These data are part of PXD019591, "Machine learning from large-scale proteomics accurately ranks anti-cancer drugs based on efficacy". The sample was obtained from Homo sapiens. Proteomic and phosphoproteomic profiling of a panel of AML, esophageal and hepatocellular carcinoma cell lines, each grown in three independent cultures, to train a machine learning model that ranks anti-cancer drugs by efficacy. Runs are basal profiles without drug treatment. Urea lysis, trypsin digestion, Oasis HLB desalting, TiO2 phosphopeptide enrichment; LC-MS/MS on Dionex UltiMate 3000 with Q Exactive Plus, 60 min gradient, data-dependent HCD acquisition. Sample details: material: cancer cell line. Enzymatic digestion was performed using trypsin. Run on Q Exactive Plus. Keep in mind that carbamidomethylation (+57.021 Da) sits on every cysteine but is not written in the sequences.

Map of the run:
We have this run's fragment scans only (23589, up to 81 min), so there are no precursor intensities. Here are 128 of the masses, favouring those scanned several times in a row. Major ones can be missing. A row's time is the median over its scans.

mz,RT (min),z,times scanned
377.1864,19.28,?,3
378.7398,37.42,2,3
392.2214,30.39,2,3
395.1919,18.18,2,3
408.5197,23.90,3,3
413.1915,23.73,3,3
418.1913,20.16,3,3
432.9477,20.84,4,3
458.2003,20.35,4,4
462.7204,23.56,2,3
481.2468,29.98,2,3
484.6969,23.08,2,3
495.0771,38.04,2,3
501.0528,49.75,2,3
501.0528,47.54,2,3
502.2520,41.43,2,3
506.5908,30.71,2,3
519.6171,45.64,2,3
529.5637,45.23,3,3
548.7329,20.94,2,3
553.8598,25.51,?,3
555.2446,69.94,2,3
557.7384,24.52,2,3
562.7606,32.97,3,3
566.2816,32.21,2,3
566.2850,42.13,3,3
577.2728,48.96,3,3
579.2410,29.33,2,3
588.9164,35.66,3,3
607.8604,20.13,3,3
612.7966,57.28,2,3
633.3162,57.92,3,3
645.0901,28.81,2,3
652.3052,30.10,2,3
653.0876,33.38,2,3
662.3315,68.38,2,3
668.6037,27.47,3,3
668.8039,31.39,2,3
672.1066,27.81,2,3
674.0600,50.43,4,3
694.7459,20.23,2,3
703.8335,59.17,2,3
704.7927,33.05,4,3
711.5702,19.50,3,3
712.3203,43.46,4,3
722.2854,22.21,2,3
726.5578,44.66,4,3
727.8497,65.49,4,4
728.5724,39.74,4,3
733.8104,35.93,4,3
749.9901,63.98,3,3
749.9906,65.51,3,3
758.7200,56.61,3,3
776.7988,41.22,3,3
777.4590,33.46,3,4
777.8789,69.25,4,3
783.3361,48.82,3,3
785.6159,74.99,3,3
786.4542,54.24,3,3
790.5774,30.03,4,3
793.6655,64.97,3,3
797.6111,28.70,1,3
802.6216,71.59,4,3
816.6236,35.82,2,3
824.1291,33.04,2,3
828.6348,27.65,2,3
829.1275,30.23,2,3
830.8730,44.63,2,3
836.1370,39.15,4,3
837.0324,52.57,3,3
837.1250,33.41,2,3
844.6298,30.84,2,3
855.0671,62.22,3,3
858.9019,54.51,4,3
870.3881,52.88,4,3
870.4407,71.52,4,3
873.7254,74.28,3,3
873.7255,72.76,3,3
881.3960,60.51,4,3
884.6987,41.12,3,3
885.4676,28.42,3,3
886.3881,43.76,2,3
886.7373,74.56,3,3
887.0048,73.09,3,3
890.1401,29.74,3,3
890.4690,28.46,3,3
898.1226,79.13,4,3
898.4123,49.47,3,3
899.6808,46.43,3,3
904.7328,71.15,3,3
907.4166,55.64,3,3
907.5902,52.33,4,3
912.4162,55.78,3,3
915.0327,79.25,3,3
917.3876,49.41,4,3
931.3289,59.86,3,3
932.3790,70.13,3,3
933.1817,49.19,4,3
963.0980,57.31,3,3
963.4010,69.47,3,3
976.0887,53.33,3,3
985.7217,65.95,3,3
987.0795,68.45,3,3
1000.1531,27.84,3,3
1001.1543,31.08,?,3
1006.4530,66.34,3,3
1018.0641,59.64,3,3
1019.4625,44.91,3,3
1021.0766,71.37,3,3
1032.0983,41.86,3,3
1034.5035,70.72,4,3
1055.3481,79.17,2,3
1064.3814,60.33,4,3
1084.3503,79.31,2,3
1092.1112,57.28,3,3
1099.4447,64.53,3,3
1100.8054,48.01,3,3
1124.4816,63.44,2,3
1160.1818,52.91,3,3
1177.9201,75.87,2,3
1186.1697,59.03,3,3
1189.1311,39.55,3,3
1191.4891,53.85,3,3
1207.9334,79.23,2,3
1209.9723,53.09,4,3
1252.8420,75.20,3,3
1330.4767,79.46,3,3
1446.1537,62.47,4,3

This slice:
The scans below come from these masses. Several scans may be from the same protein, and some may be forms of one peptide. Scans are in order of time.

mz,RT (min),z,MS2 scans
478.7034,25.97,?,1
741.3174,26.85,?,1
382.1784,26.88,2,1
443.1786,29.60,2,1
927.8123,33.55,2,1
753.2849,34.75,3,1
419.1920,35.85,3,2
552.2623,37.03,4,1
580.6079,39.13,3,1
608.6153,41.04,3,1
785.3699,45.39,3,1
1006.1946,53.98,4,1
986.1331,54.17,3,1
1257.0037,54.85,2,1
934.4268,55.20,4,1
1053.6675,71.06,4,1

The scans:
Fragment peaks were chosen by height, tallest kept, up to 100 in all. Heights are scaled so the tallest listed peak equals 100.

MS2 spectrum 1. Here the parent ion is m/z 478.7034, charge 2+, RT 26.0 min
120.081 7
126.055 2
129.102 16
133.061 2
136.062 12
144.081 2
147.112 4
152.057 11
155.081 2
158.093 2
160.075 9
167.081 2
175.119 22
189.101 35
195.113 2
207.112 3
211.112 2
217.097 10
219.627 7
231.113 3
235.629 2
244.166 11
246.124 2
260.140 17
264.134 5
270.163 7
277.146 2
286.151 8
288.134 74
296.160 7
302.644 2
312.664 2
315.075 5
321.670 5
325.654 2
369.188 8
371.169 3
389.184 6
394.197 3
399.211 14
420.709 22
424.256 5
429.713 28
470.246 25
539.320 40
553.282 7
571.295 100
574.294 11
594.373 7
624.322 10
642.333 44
Fragment assignments: {"y1": 175.119, "y3": 399.211, "y4": 470.246, "y4++": 235.629, "y5": 571.295, "y5++": 286.151, "y6": 642.333, "y6++": 321.670, "b2": 315.075, "y1-NH3": 158.093, "y5-H2O": 553.282, "y5-H2O++": 277.146, "y6-H2O": 624.322, "y6-H2O++": 312.664, "b2-H3PO4": 217.097, "b3-H3PO4": 288.134, "b4-H3PO4": 389.184, "precursor-H3PO4++": 429.713, "imm(F)": 120.081}
Proposed peptide: S[Phospho]FATASHR
Reliability: 99%
Other contenders: -
Source protein: Bcl-2-associated transcription factor 1 (BCLAF1, Q9NYF8)

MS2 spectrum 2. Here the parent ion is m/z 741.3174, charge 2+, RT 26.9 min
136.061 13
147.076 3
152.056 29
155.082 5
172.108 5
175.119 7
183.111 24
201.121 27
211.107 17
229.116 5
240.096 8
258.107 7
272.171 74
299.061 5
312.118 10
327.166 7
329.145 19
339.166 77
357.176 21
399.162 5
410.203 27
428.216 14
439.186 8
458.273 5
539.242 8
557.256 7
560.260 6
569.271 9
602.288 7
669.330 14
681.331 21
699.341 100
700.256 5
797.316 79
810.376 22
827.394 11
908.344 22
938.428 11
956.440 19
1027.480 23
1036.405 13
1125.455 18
Fragment assignments: {"y1": 175.119, "y2": 272.171, "y7": 797.316, "y7++": 399.162, "y10": 1125.455, "b2": 229.116, "b3": 357.176, "b4": 428.216, "b5": 557.256, "b9": 1036.405, "y6-H3PO4": 602.288, "y7-H3PO4": 699.341, "y8-H3PO4": 827.394, "y8-NH3": 908.344, "y9-H3PO4": 956.440, "y10-H3PO4": 1027.480, "b2-H2O": 211.107, "b3-H2O": 339.166, "b4-H2O": 410.203, "b5-H2O": 539.242, "b9-H3PO4": 938.428, "a2": 201.121, "int. EQ-H2O": 240.096, "int. EQ": 258.107, "int. QAE": 329.145}
Proposed peptide: EVQAEQPS[Phospho]SSSPR
Reliability: 35%
Other contenders: EVQAEQPSS[Phospho]SSPR (confidence 30%); EVQAEQPSSSS[Phospho]PR (confidence 30%)
Same sequence; the site is what is uncertain.
Source protein: RNA-binding motif protein, X-linked 2 (RBMX2, Q9Y388)

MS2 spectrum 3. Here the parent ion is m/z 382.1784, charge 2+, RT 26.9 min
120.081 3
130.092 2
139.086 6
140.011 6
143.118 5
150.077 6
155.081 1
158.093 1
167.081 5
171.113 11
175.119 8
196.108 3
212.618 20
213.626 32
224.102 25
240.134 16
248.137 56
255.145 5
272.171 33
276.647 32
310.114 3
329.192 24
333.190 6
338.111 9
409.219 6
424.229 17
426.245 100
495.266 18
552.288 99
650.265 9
Fragment assignments: {"y1": 175.119, "y2": 272.171, "y3": 329.192, "y4": 426.245, "y4++": 213.626, "y6": 650.265, "b2": 171.113, "b3": 338.111, "y1-NH3": 158.093, "y2-NH3": 255.145, "y4-NH3": 409.219, "y5-H3PO4": 495.266, "y5-H3PO4++": 248.137, "y6-H3PO4": 552.288, "y6-H3PO4++": 276.647, "b3-H3PO4": 240.134, "a2": 143.118, "a3": 310.114, "precursor-H3PO4++": 333.190, "int. PG": 155.081}
Proposed peptide: LGS[Phospho]PGPR
Reliability: 99%
Other contenders: -
Source protein: Oxysterol-binding protein-related protein 5 (OSBPL5, Q9H0X9)

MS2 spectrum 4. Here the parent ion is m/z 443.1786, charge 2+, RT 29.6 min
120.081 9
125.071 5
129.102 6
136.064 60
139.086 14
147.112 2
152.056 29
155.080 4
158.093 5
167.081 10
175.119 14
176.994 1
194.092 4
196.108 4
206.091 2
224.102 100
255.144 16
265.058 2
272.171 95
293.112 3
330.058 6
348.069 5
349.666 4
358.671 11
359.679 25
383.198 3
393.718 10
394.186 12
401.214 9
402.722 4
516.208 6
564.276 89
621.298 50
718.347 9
Fragment assignments: {"y1": 175.119, "y2": 272.171, "y3": 401.214, "y4": 564.276, "y5": 621.298, "y6": 718.347, "y6++": 359.679, "b2": 265.058, "y1-NH3": 158.093, "y2-NH3": 255.144, "y3-H2O": 383.198, "b2-H3PO4": 167.081, "b3-H3PO4": 224.102, "b5-H3PO4": 516.208, "precursor-H3PO4++": 394.186, "int. PG": 155.080, "int. YE": 293.112}
Proposed peptide: S[Phospho]PGYEPR
Reliability: 99%
Other contenders: -
Source protein: Zinc finger protein 768 (ZNF768, Q9H5H4)

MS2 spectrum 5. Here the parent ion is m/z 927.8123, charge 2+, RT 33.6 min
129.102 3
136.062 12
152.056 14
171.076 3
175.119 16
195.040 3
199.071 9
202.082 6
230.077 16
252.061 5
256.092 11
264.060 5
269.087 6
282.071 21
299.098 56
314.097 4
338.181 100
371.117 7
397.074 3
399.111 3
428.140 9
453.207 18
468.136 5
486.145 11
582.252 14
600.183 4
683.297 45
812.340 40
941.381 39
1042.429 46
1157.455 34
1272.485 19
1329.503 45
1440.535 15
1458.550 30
Fragment assignments: {"y1": 175.119, "y2": 338.181, "y3": 453.207, "y4": 582.252, "y5": 683.297, "y6": 812.340, "y7": 941.381, "y8": 1042.429, "y9": 1157.455, "y10": 1272.485, "y11": 1329.503, "y12": 1458.550, "b2": 230.077, "b3": 397.074, "y12-H2O": 1440.535, "b3-H3PO4": 299.098, "b4-H3PO4": 428.140, "b6-H3PO4": 600.183, "a2": 202.082}
Proposed peptide: NDS[Phospho]EGDDTEETEDYR
Reliability: 99%
Other contenders: -
Source protein: Bcl-2-associated transcription factor 1 (BCLAF1, Q9NYF8)

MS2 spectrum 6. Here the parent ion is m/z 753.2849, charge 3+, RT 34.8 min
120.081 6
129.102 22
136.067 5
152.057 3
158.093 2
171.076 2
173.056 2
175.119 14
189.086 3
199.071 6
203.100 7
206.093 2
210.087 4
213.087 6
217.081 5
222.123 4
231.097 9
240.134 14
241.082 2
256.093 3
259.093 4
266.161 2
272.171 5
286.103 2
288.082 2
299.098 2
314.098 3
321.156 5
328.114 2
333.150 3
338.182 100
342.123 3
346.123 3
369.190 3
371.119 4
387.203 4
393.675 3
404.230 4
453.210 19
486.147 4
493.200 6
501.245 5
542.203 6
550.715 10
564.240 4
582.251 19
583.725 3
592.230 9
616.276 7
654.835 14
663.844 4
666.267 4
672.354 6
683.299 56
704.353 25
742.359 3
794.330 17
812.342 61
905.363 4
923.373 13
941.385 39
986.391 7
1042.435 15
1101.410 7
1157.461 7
Relative to scan 5, this peptide measures about 403.22 Da heavier. Shared peaks include scan 5's y2, y3, y4, y5, y6, y7, y8 and y9.
Fragment assignments: {"y1": 175.119, "y2": 338.182, "y3": 453.210, "y4": 582.251, "y5": 683.299, "y6": 812.342, "y7": 941.385, "y8": 1042.435, "y9": 1157.461, "b3": 404.230, "y1-NH3": 158.093, "y2-NH3": 321.156, "y4-H2O": 564.240, "y5-NH3": 666.267, "y5-H2O++": 333.150, "y6-H2O": 794.330, "y7-H2O": 923.373, "b2-NH3": 240.134, "b2-H2O++": 120.081, "b3-NH3": 387.203, "b4-NH3": 501.245, "b5-NH3": 616.276, "int. GD": 173.056, "int. DT-CO": 189.086, "int. DT-H2O": 199.071, "int. TE-H2O": 213.087, "int. DT": 217.081, "int. TE": 231.097, "int. EE-H2O": 241.082, "int. EE": 259.093, "int. GDD": 288.082, "int. DTE-H2O": 328.114, "int. DTE": 346.123}
Proposed peptide: QKFNDS[Phospho]EGDDTEETEDYR
Reliability: 99%
Other contenders: -
Source protein: Bcl-2-associated transcription factor 1 (BCLAF1, Q9NYF8)

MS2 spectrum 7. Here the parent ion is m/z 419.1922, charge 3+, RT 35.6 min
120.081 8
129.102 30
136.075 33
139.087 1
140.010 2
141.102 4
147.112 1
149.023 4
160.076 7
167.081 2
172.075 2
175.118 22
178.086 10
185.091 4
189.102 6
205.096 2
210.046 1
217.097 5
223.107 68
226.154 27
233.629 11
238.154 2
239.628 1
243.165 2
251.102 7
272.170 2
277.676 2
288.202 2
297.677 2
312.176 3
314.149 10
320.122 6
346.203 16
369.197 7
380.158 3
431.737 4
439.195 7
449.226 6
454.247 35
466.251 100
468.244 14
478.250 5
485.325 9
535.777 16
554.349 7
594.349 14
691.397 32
Fragment assignments: {"y1": 175.118, "y2": 312.176, "y3": 369.197, "y4": 466.251, "y4++": 233.629, "y5": 594.349, "y5++": 297.677, "y6": 691.397, "y6++": 346.203, "b2": 251.102, "y4-NH3": 449.226, "y8-H3PO4++": 454.247, "y9-H3PO4++": 535.777, "b3-H3PO4": 320.122, "a2": 223.107, "int. PK": 226.154, "imm(F)": 120.081, "imm(Y)": 136.075}
Proposed peptide: SYS[Phospho]FPKPGHR
Reliability: 99%
Other contenders: -
Source protein: Tyrosine-protein kinase SYK (SYK, P43405)

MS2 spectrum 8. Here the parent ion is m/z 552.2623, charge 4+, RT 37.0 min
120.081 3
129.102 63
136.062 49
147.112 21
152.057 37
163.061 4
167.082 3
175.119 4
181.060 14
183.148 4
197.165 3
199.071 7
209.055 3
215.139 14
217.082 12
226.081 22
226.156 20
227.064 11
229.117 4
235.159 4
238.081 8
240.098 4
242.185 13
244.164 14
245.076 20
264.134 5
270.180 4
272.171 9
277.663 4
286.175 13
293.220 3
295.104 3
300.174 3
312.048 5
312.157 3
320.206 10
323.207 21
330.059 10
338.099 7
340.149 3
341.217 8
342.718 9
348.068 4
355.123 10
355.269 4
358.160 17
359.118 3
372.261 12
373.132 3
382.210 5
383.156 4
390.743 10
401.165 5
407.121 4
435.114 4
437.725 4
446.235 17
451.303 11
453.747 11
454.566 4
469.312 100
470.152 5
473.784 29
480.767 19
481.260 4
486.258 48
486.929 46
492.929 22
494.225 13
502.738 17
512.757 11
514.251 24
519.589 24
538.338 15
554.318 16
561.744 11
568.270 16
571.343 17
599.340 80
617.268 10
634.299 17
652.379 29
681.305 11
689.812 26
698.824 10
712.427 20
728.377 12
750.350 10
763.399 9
Fragment assignments: {"y1": 147.112, "y3": 372.261, "y4": 469.312, "y4++": 235.159, "y6": 750.350, "y9++": 561.744, "b2": 242.185, "b4": 486.258, "b5": 599.340, "b5++": 300.174, "b6": 712.427, "y1-H2O": 129.102, "y4-H2O": 451.303, "y5-H3PO4": 538.338, "y6-H3PO4": 652.379, "y9-H3PO4++": 512.757, "y10-H2O++": 617.268, "y11-H3PO4++": 634.299, "y12-H3PO4++": 698.824, "a5": 571.343, "int. PPK": 323.207, "int. EDI-H2O": 340.149, "int. ENE-H2O": 355.123, "int. EDI": 358.160, "int. NED": 359.118, "int. ENE": 373.132}
Proposed peptide: LKEDILENEDEQNS[Phospho]PPKK
Reliability: 99%
Other contenders: -
Source protein: Sister chromatid cohesion protein PDS5 homolog B (PDS5B, Q9NTI5)

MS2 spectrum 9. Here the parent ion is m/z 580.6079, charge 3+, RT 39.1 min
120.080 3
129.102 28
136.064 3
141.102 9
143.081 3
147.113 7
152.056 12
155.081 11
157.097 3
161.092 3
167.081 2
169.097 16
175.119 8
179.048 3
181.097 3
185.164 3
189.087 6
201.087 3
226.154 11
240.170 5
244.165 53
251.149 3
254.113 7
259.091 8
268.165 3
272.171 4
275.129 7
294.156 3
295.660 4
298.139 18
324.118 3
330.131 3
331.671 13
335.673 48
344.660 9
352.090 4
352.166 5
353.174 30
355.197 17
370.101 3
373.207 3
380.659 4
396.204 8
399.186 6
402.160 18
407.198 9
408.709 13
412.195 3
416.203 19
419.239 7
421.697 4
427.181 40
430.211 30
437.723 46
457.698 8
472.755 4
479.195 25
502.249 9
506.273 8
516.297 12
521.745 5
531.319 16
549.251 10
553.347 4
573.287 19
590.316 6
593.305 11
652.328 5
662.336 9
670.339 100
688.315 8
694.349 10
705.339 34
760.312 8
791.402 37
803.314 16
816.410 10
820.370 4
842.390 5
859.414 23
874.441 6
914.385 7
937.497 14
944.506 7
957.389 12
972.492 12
Fragment assignments: {"y1": 147.113, "y5": 590.316, "y5++": 295.660, "y6": 705.339, "y6++": 353.174, "y7": 820.370, "b7": 791.402, "y1-H2O": 129.102, "y5-NH3": 573.287, "y6-NH3": 688.315, "y6-NH3++": 344.660, "b9-H3PO4": 937.497}
Proposed peptide: LT[Phospho]LLGVNEDDEGEKK
Reliability: 25%
Other contenders: -
Source protein: Plasma membrane calcium-transporting ATPase 4 (ATP2B4, P23634), if the peptide is right

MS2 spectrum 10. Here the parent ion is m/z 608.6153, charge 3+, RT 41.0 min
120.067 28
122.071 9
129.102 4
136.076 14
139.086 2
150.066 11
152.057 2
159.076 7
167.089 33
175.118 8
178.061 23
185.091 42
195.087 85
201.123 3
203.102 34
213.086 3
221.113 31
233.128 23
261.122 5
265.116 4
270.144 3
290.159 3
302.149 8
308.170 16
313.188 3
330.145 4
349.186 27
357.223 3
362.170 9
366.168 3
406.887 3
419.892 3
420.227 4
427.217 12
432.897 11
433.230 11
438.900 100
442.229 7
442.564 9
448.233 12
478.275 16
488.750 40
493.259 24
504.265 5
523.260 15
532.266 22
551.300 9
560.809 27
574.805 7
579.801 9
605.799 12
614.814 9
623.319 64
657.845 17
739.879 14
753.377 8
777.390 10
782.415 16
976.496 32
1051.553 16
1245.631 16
Fragment assignments: {"y1": 120.067, "y2": 221.113, "b2": 195.087, "b3": 308.170, "b5": 551.300, "b7": 777.390, "b9": 976.496, "b9++": 488.750, "b10++": 532.266, "y2-H2O": 203.102, "y3-H2O": 366.168, "b3-H2O": 290.159, "b10-H2O++": 523.260, "b11-H2O++": 579.801, "b12-H3PO4": 1245.631, "b12-H3PO4++": 623.319, "b14-H3PO4++": 753.377, "a2": 167.089, "int. LS": 201.123, "int. PY-CO": 233.128, "int. PY": 261.122, "int. YT": 265.116, "int. LSR": 357.223, "int. PYT": 362.170, "imm(Y)": 136.076}
Proposed peptide: GHLSRPEAQSLS[Phospho]PYTT
Reliability: 65%
Other contenders: GHLSRPEAQS[Phospho]LSPYTT (confidence 35%)
Same sequence; the site is what is uncertain.
Source protein: Metastasis-associated protein MTA2 (MTA2, O94776)

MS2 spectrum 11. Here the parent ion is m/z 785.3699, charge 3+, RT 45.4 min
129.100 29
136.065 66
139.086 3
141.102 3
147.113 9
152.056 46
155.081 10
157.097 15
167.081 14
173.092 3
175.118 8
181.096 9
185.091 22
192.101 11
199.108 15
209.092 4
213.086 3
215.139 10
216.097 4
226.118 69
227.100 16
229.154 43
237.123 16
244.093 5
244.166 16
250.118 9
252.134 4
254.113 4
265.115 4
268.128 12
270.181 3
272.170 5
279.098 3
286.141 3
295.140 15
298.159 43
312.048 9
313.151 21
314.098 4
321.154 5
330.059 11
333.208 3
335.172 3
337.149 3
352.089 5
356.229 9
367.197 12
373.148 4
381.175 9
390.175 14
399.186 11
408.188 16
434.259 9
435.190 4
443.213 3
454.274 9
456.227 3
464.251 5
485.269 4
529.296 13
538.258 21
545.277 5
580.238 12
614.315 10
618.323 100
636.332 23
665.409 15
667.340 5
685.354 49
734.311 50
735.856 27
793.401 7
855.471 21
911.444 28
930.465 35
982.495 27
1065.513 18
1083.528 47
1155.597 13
Fragment assignments: {"y2": 229.154, "y5": 580.238, "y7": 734.311, "b3": 356.229, "b4": 485.269, "b5": 614.315, "b6": 685.354, "b8": 911.444, "b8++": 456.227, "b10": 1083.528, "y7-H3PO4": 636.332, "b2-NH3": 226.118, "b6-H2O": 667.340, "b10-H2O": 1065.513, "int. PGP": 252.134, "int. QPS-H2O": 295.140, "int. QPS": 313.151, "int. PSS[Phospho]": 352.089, "int. PEAT": 399.186, "int. IEEA": 443.213, "int. PQPSQ": 538.258}
Proposed peptide: NKIEEAPEATPQPSQPGPSS[Phospho]PI
Reliability: 70%
Other contenders: NKIEEAPEATPQPSQPGPS[Phospho]SPI (confidence 20%)
Same sequence; the site is what is uncertain.
Source protein: SWI/SNF-related matrix-associated actin-dependent regulator of chromatin subfamily A containing DEAD/H box 1 (SMARCAD1, Q9H4L7)

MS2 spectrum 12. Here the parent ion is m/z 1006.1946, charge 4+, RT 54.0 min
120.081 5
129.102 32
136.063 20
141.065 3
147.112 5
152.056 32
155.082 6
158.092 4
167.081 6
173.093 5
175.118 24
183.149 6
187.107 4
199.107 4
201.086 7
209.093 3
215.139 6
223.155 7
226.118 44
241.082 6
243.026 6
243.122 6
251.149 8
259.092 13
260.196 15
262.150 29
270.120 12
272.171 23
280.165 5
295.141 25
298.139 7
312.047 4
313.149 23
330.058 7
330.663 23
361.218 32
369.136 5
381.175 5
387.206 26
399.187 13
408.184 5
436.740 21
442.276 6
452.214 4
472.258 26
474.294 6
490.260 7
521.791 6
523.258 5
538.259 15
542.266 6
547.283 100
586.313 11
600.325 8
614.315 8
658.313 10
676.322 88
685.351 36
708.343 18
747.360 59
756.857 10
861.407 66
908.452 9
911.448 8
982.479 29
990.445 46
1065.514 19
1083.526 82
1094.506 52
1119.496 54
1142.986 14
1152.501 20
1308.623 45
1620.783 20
Fragment assignments: {"y1": 175.118, "y2": 262.150, "y3": 361.218, "y4": 490.260, "y5": 547.283, "y6": 676.322, "y7": 747.360, "y8": 861.407, "y9": 990.445, "y10": 1119.496, "b5": 614.315, "b6": 685.351, "b8": 911.448, "b9": 982.479, "b10": 1083.526, "b10++": 542.266, "b12": 1308.623, "b15": 1620.783, "y1-NH3": 158.092, "y6-H2O": 658.313, "y22-H3PO4++": 1152.501, "b2-NH3": 226.118, "b10-H2O": 1065.514, "b21-H2O++": 1142.986, "a5": 586.313, "int. PG": 155.082, "int. AT": 173.093, "int. VS": 187.107, "int. TP": 199.107, "int. EA": 201.086, "int. EE-H2O": 241.082, "int. EE": 259.092, "int. QPS-H2O": 295.141, "int. EAP": 298.139, "int. QPS": 313.149, "int. PEAT": 399.187, "int. PQPSQ": 538.259}
Proposed peptide: NKIEEAPEATPQPSQPGPS[Phospho]S[Phospho]PISLSAEEENAEGEVSR
Reliability: 25%
Other contenders: NKIEEAPEATPQPSQPGPSS[Phospho]PISLS[Phospho]AEEENAEGEVSR (confidence 25%); NKIEEAPEATPQPSQPGPSS[Phospho]PIS[Phospho]LSAEEENAEGEVSR (confidence 20%); NKIEEAPEATPQPSQPGPS[Phospho]SPISLS[Phospho]AEEENAEGEVSR (confidence 5%)
Same sequence; the site is what is uncertain.
Source protein: SWI/SNF-related matrix-associated actin-dependent regulator of chromatin subfamily A containing DEAD/H box 1 (SMARCAD1, Q9H4L7), if the peptide is right

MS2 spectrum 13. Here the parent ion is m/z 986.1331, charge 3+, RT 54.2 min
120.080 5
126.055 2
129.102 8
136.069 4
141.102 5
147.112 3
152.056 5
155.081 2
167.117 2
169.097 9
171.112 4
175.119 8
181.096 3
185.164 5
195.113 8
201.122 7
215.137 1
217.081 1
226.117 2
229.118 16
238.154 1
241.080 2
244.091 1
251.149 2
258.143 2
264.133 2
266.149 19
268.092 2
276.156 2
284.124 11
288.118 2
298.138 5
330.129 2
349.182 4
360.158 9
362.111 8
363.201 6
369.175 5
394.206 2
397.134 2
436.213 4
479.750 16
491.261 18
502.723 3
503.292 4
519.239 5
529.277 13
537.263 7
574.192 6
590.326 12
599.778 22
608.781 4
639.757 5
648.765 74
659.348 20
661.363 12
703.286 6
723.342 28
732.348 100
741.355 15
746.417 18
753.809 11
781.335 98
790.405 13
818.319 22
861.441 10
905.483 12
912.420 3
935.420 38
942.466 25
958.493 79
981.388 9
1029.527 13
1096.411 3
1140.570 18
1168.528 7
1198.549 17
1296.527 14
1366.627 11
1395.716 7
Fragment assignments: {"y1": 175.119, "y3": 349.182, "y4": 436.213, "y5": 537.263, "y6": 723.342, "y8": 935.420, "y11": 1296.527, "y11++": 648.765, "y14++": 781.335, "b8": 746.417, "b15": 1395.716, "y9-H3PO4++": 502.723, "y11-H3PO4": 1198.549, "y11-H3PO4++": 599.778, "y11-H2O++": 639.757, "y13-H3PO4": 1366.627, "y14-H3PO4++": 732.348, "b3-H2O": 238.154, "a2": 129.102, "int. PA-CO": 141.102, "int. PG": 155.081, "int. PP-CO": 167.117, "int. PA": 169.097, "int. PP": 195.113, "int. QP": 226.117, "int. PPA": 266.149, "int. PGE": 284.124, "int. PPS[Phospho]": 362.111, "int. PPPA": 363.201, "int. PPAQ": 394.206, "int. PPPAQ": 491.261, "int. PPS[Phospho]PD": 574.192}
Proposed peptide: VGVPPPAQPAPGEPTPPAPPS[Phospho]PDWTSSSR
Reliability: 90%
Other contenders: -
Source protein: Proline-rich protein 15 (PRR15, Q8IV56)

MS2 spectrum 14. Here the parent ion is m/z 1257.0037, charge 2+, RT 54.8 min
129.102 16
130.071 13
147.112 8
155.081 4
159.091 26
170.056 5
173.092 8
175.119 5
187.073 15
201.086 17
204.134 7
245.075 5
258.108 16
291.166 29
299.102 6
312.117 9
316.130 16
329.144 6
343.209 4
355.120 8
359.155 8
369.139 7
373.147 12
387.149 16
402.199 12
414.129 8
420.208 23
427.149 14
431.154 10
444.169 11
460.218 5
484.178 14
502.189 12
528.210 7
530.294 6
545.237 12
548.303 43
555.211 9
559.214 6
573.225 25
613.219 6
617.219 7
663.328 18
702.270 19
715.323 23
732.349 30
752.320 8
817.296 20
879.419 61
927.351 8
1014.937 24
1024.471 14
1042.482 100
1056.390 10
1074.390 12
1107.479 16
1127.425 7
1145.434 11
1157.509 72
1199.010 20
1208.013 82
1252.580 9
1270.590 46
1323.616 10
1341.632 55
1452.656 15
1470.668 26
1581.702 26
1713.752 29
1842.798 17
Fragment assignments: {"y1": 147.112, "y2": 204.134, "y3": 291.166, "y4": 420.208, "y5": 548.303, "y6": 663.328, "b2": 201.086, "b3": 258.108, "b4": 387.149, "b5": 573.225, "b6": 702.270, "b7": 817.296, "b9": 1074.390, "b10": 1145.434, "y1-H2O": 129.102, "y4-H2O": 402.199, "y5-H2O": 530.294, "y7-H3PO4": 732.349, "y8-H3PO4": 879.419, "y9-H3PO4": 1042.482, "y10-H3PO4": 1157.509, "y11-H3PO4": 1270.590, "y12-H3PO4": 1341.632, "y13-H3PO4": 1470.668, "y15-H3PO4": 1713.752, "y16-H3PO4": 1842.798, "y17-H3PO4++": 1014.937, "b4-H2O": 369.139, "b8-H2O": 927.351, "b9-H2O": 1056.390, "b10-H2O": 1127.425, "a2": 173.092, "a4": 359.155, "a5": 545.237, "precursor-H3PO4++": 1208.013, "int. ED": 245.075, "int. EW": 316.130, "int. QEA": 329.144, "int. GEW": 373.147, "int. WED": 431.154, "int. DQEA": 444.169, "int. EGEW": 502.189, "int. WEDQ": 559.214, "imm(W)": 159.091}
Proposed peptide: AEGEWEDQEALDYFS[Phospho]DKESGK
Reliability: 99%
Other contenders: -
Source protein: Bcl-2-associated transcription factor 1 (BCLAF1, Q9NYF8)

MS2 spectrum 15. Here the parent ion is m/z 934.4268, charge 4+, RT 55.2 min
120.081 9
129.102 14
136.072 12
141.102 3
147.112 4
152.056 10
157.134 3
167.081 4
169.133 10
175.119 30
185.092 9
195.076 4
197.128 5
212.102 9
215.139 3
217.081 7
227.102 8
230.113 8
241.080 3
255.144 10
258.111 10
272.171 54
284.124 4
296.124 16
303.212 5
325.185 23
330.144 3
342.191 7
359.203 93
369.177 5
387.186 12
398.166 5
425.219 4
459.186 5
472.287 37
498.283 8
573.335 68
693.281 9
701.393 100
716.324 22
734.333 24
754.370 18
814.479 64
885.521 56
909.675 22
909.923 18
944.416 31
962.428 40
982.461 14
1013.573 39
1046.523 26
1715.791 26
Fragment assignments: {"y1": 175.119, "y2": 272.171, "y3": 359.203, "y4": 472.287, "y5": 573.335, "y6": 701.393, "y7": 814.479, "y8": 885.521, "y9": 1013.573, "b3": 387.186, "b6": 734.333, "b8": 962.428, "b15": 1715.791, "y2-NH3": 255.144, "y6-H2O++": 342.191, "y9-H2O++": 498.283, "b3-H2O": 369.177, "b3-H2O++": 185.092, "b6-H2O": 716.324, "b8-H2O": 944.416, "int. PV-CO": 169.133, "int. PV": 197.128, "int. TQ-H2O": 212.102, "int. TL": 215.139, "int. SE": 217.081, "int. EP": 227.102, "int. TQ": 230.113, "int. QE": 258.111, "int. PGE": 284.124, "int. PVQ": 325.185, "int. PGEN": 398.166, "int. PMPV": 425.219, "int. NSEQ": 459.186}
Proposed peptide: EKEPSYPMPVQETQAPES[Phospho]PGENSEQALQTLSPR
Reliability: 85%
Other contenders: EKEPSYPMPVQETQAPESPGENS[Phospho]EQALQTLSPR (confidence 5%)
Same sequence; the site is what is uncertain.
Source protein: Mitochondrial antiviral-signaling protein (MAVS, Q7Z434)

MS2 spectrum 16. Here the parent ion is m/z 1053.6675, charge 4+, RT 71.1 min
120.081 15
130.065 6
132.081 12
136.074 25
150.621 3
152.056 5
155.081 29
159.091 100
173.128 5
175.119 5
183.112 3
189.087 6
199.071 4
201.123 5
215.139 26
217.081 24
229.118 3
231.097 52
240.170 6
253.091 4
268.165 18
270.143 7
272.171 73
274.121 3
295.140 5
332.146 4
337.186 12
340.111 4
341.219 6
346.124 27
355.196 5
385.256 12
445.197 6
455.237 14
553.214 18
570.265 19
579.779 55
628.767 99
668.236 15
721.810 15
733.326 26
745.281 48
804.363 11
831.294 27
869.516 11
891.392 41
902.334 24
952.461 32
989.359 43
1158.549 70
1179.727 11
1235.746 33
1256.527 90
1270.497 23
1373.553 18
Fragment assignments: {"y1": 175.119, "y2": 272.171, "y4": 553.214, "y5": 668.236, "y6": 831.294, "y7": 902.334, "y8": 989.359, "y11": 1256.527, "y11++": 628.767, "y12++": 721.810, "b2": 217.081, "b6": 745.281, "b12": 1373.553, "y4-H3PO4": 455.237, "y5-H3PO4": 570.265, "y6-H3PO4": 733.326, "y7-H3PO4": 804.363, "y8-H3PO4": 891.392, "y11-H3PO4": 1158.549, "y11-H3PO4++": 579.779, "b2-H2O": 199.071, "a2": 189.087, "int. PG": 155.081, "int. SI-CO": 173.128, "int. SI-H2O": 183.112, "int. SI": 201.123, "int. ID": 229.118, "int. HD": 253.091, "int. PGL": 268.165, "int. PGLS": 355.196, "imm(F)": 120.081, "imm(Y)": 136.074, "imm(W)": 159.091}
Proposed peptide: DTFEHDPSESIDEFNKSS[Phospho]ATS[Phospho]GDIWPGLSAYDNS[Phospho]PR
Reliability: 10%
Other contenders: DTFEHDPSESIDEFNKS[Phospho]S[Phospho]ATSGDIWPGLSAYDNS[Phospho]PR (confidence 10%); DTFEHDPSESIDEFNKS[Phospho]SATS[Phospho]GDIWPGLSAYDNS[Phospho]PR (confidence 10%); DTFEHDPSES[Phospho]IDEFNKSSATS[Phospho]GDIWPGLSAYDNS[Phospho]PR (confidence 5%)
Same sequence; the site is what is uncertain.
Source protein: Bcl-2-associated transcription factor 1 (BCLAF1, Q9NYF8), if the peptide is right

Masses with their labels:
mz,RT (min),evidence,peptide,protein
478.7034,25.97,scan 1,S[Phospho]FATASHR,BCLAF1
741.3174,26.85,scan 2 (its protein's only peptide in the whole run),EVQAEQPS[Phospho]SSSPR (site uncertain),RBMX2 (rests on one peptide)
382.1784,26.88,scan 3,LGS[Phospho]PGPR,OSBPL5
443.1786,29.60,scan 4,S[Phospho]PGYEPR,ZNF768
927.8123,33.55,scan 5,NDS[Phospho]EGDDTEETEDYR,BCLAF1
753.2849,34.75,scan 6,QKFNDS[Phospho]EGDDTEETEDYR,BCLAF1
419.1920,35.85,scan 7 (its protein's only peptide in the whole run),SYS[Phospho]FPKPGHR,SYK (rests on one peptide)
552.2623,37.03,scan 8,LKEDILENEDEQNS[Phospho]PPKK,PDS5B
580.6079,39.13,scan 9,LT[Phospho]LLGVNEDDEGEKK (only a guess),"ATP2B4, if the peptide is right"
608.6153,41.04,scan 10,GHLSRPEAQSLS[Phospho]PYTT (site uncertain),MTA2
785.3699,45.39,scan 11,NKIEEAPEATPQPSQPGPSS[Phospho]PI (site uncertain),SMARCAD1
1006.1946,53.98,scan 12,NKIEEAPEATPQPSQPGPS[Phospho]S[Phospho]PISLSAEEENAEGEVSR (only a guess),"SMARCAD1, if the peptide is right"
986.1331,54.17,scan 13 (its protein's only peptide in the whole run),VGVPPPAQPAPGEPTPPAPPS[Phospho]PDWTSSSR,PRR15 (rests on one peptide)
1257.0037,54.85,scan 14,AEGEWEDQEALDYFS[Phospho]DKESGK,BCLAF1
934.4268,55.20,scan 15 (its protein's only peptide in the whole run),EKEPSYPMPVQETQAPES[Phospho]PGENSEQALQTLSPR (site uncertain),MAVS (rests on one peptide)
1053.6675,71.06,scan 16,DTFEHDPSESIDEFNKSS[Phospho]ATS[Phospho]GDIWPGLSAYDNS[Phospho]PR (only a guess),"BCLAF1, if the peptide is right"

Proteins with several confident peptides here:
- Scans 1, 5, 6 and 14: 4 peptides of Bcl-2-associated transcription factor 1 (BCLAF1, Q9NYF8). These scans cover residues 371-409 and 422-429 of its 920 residues. Scan 16 may belong here too.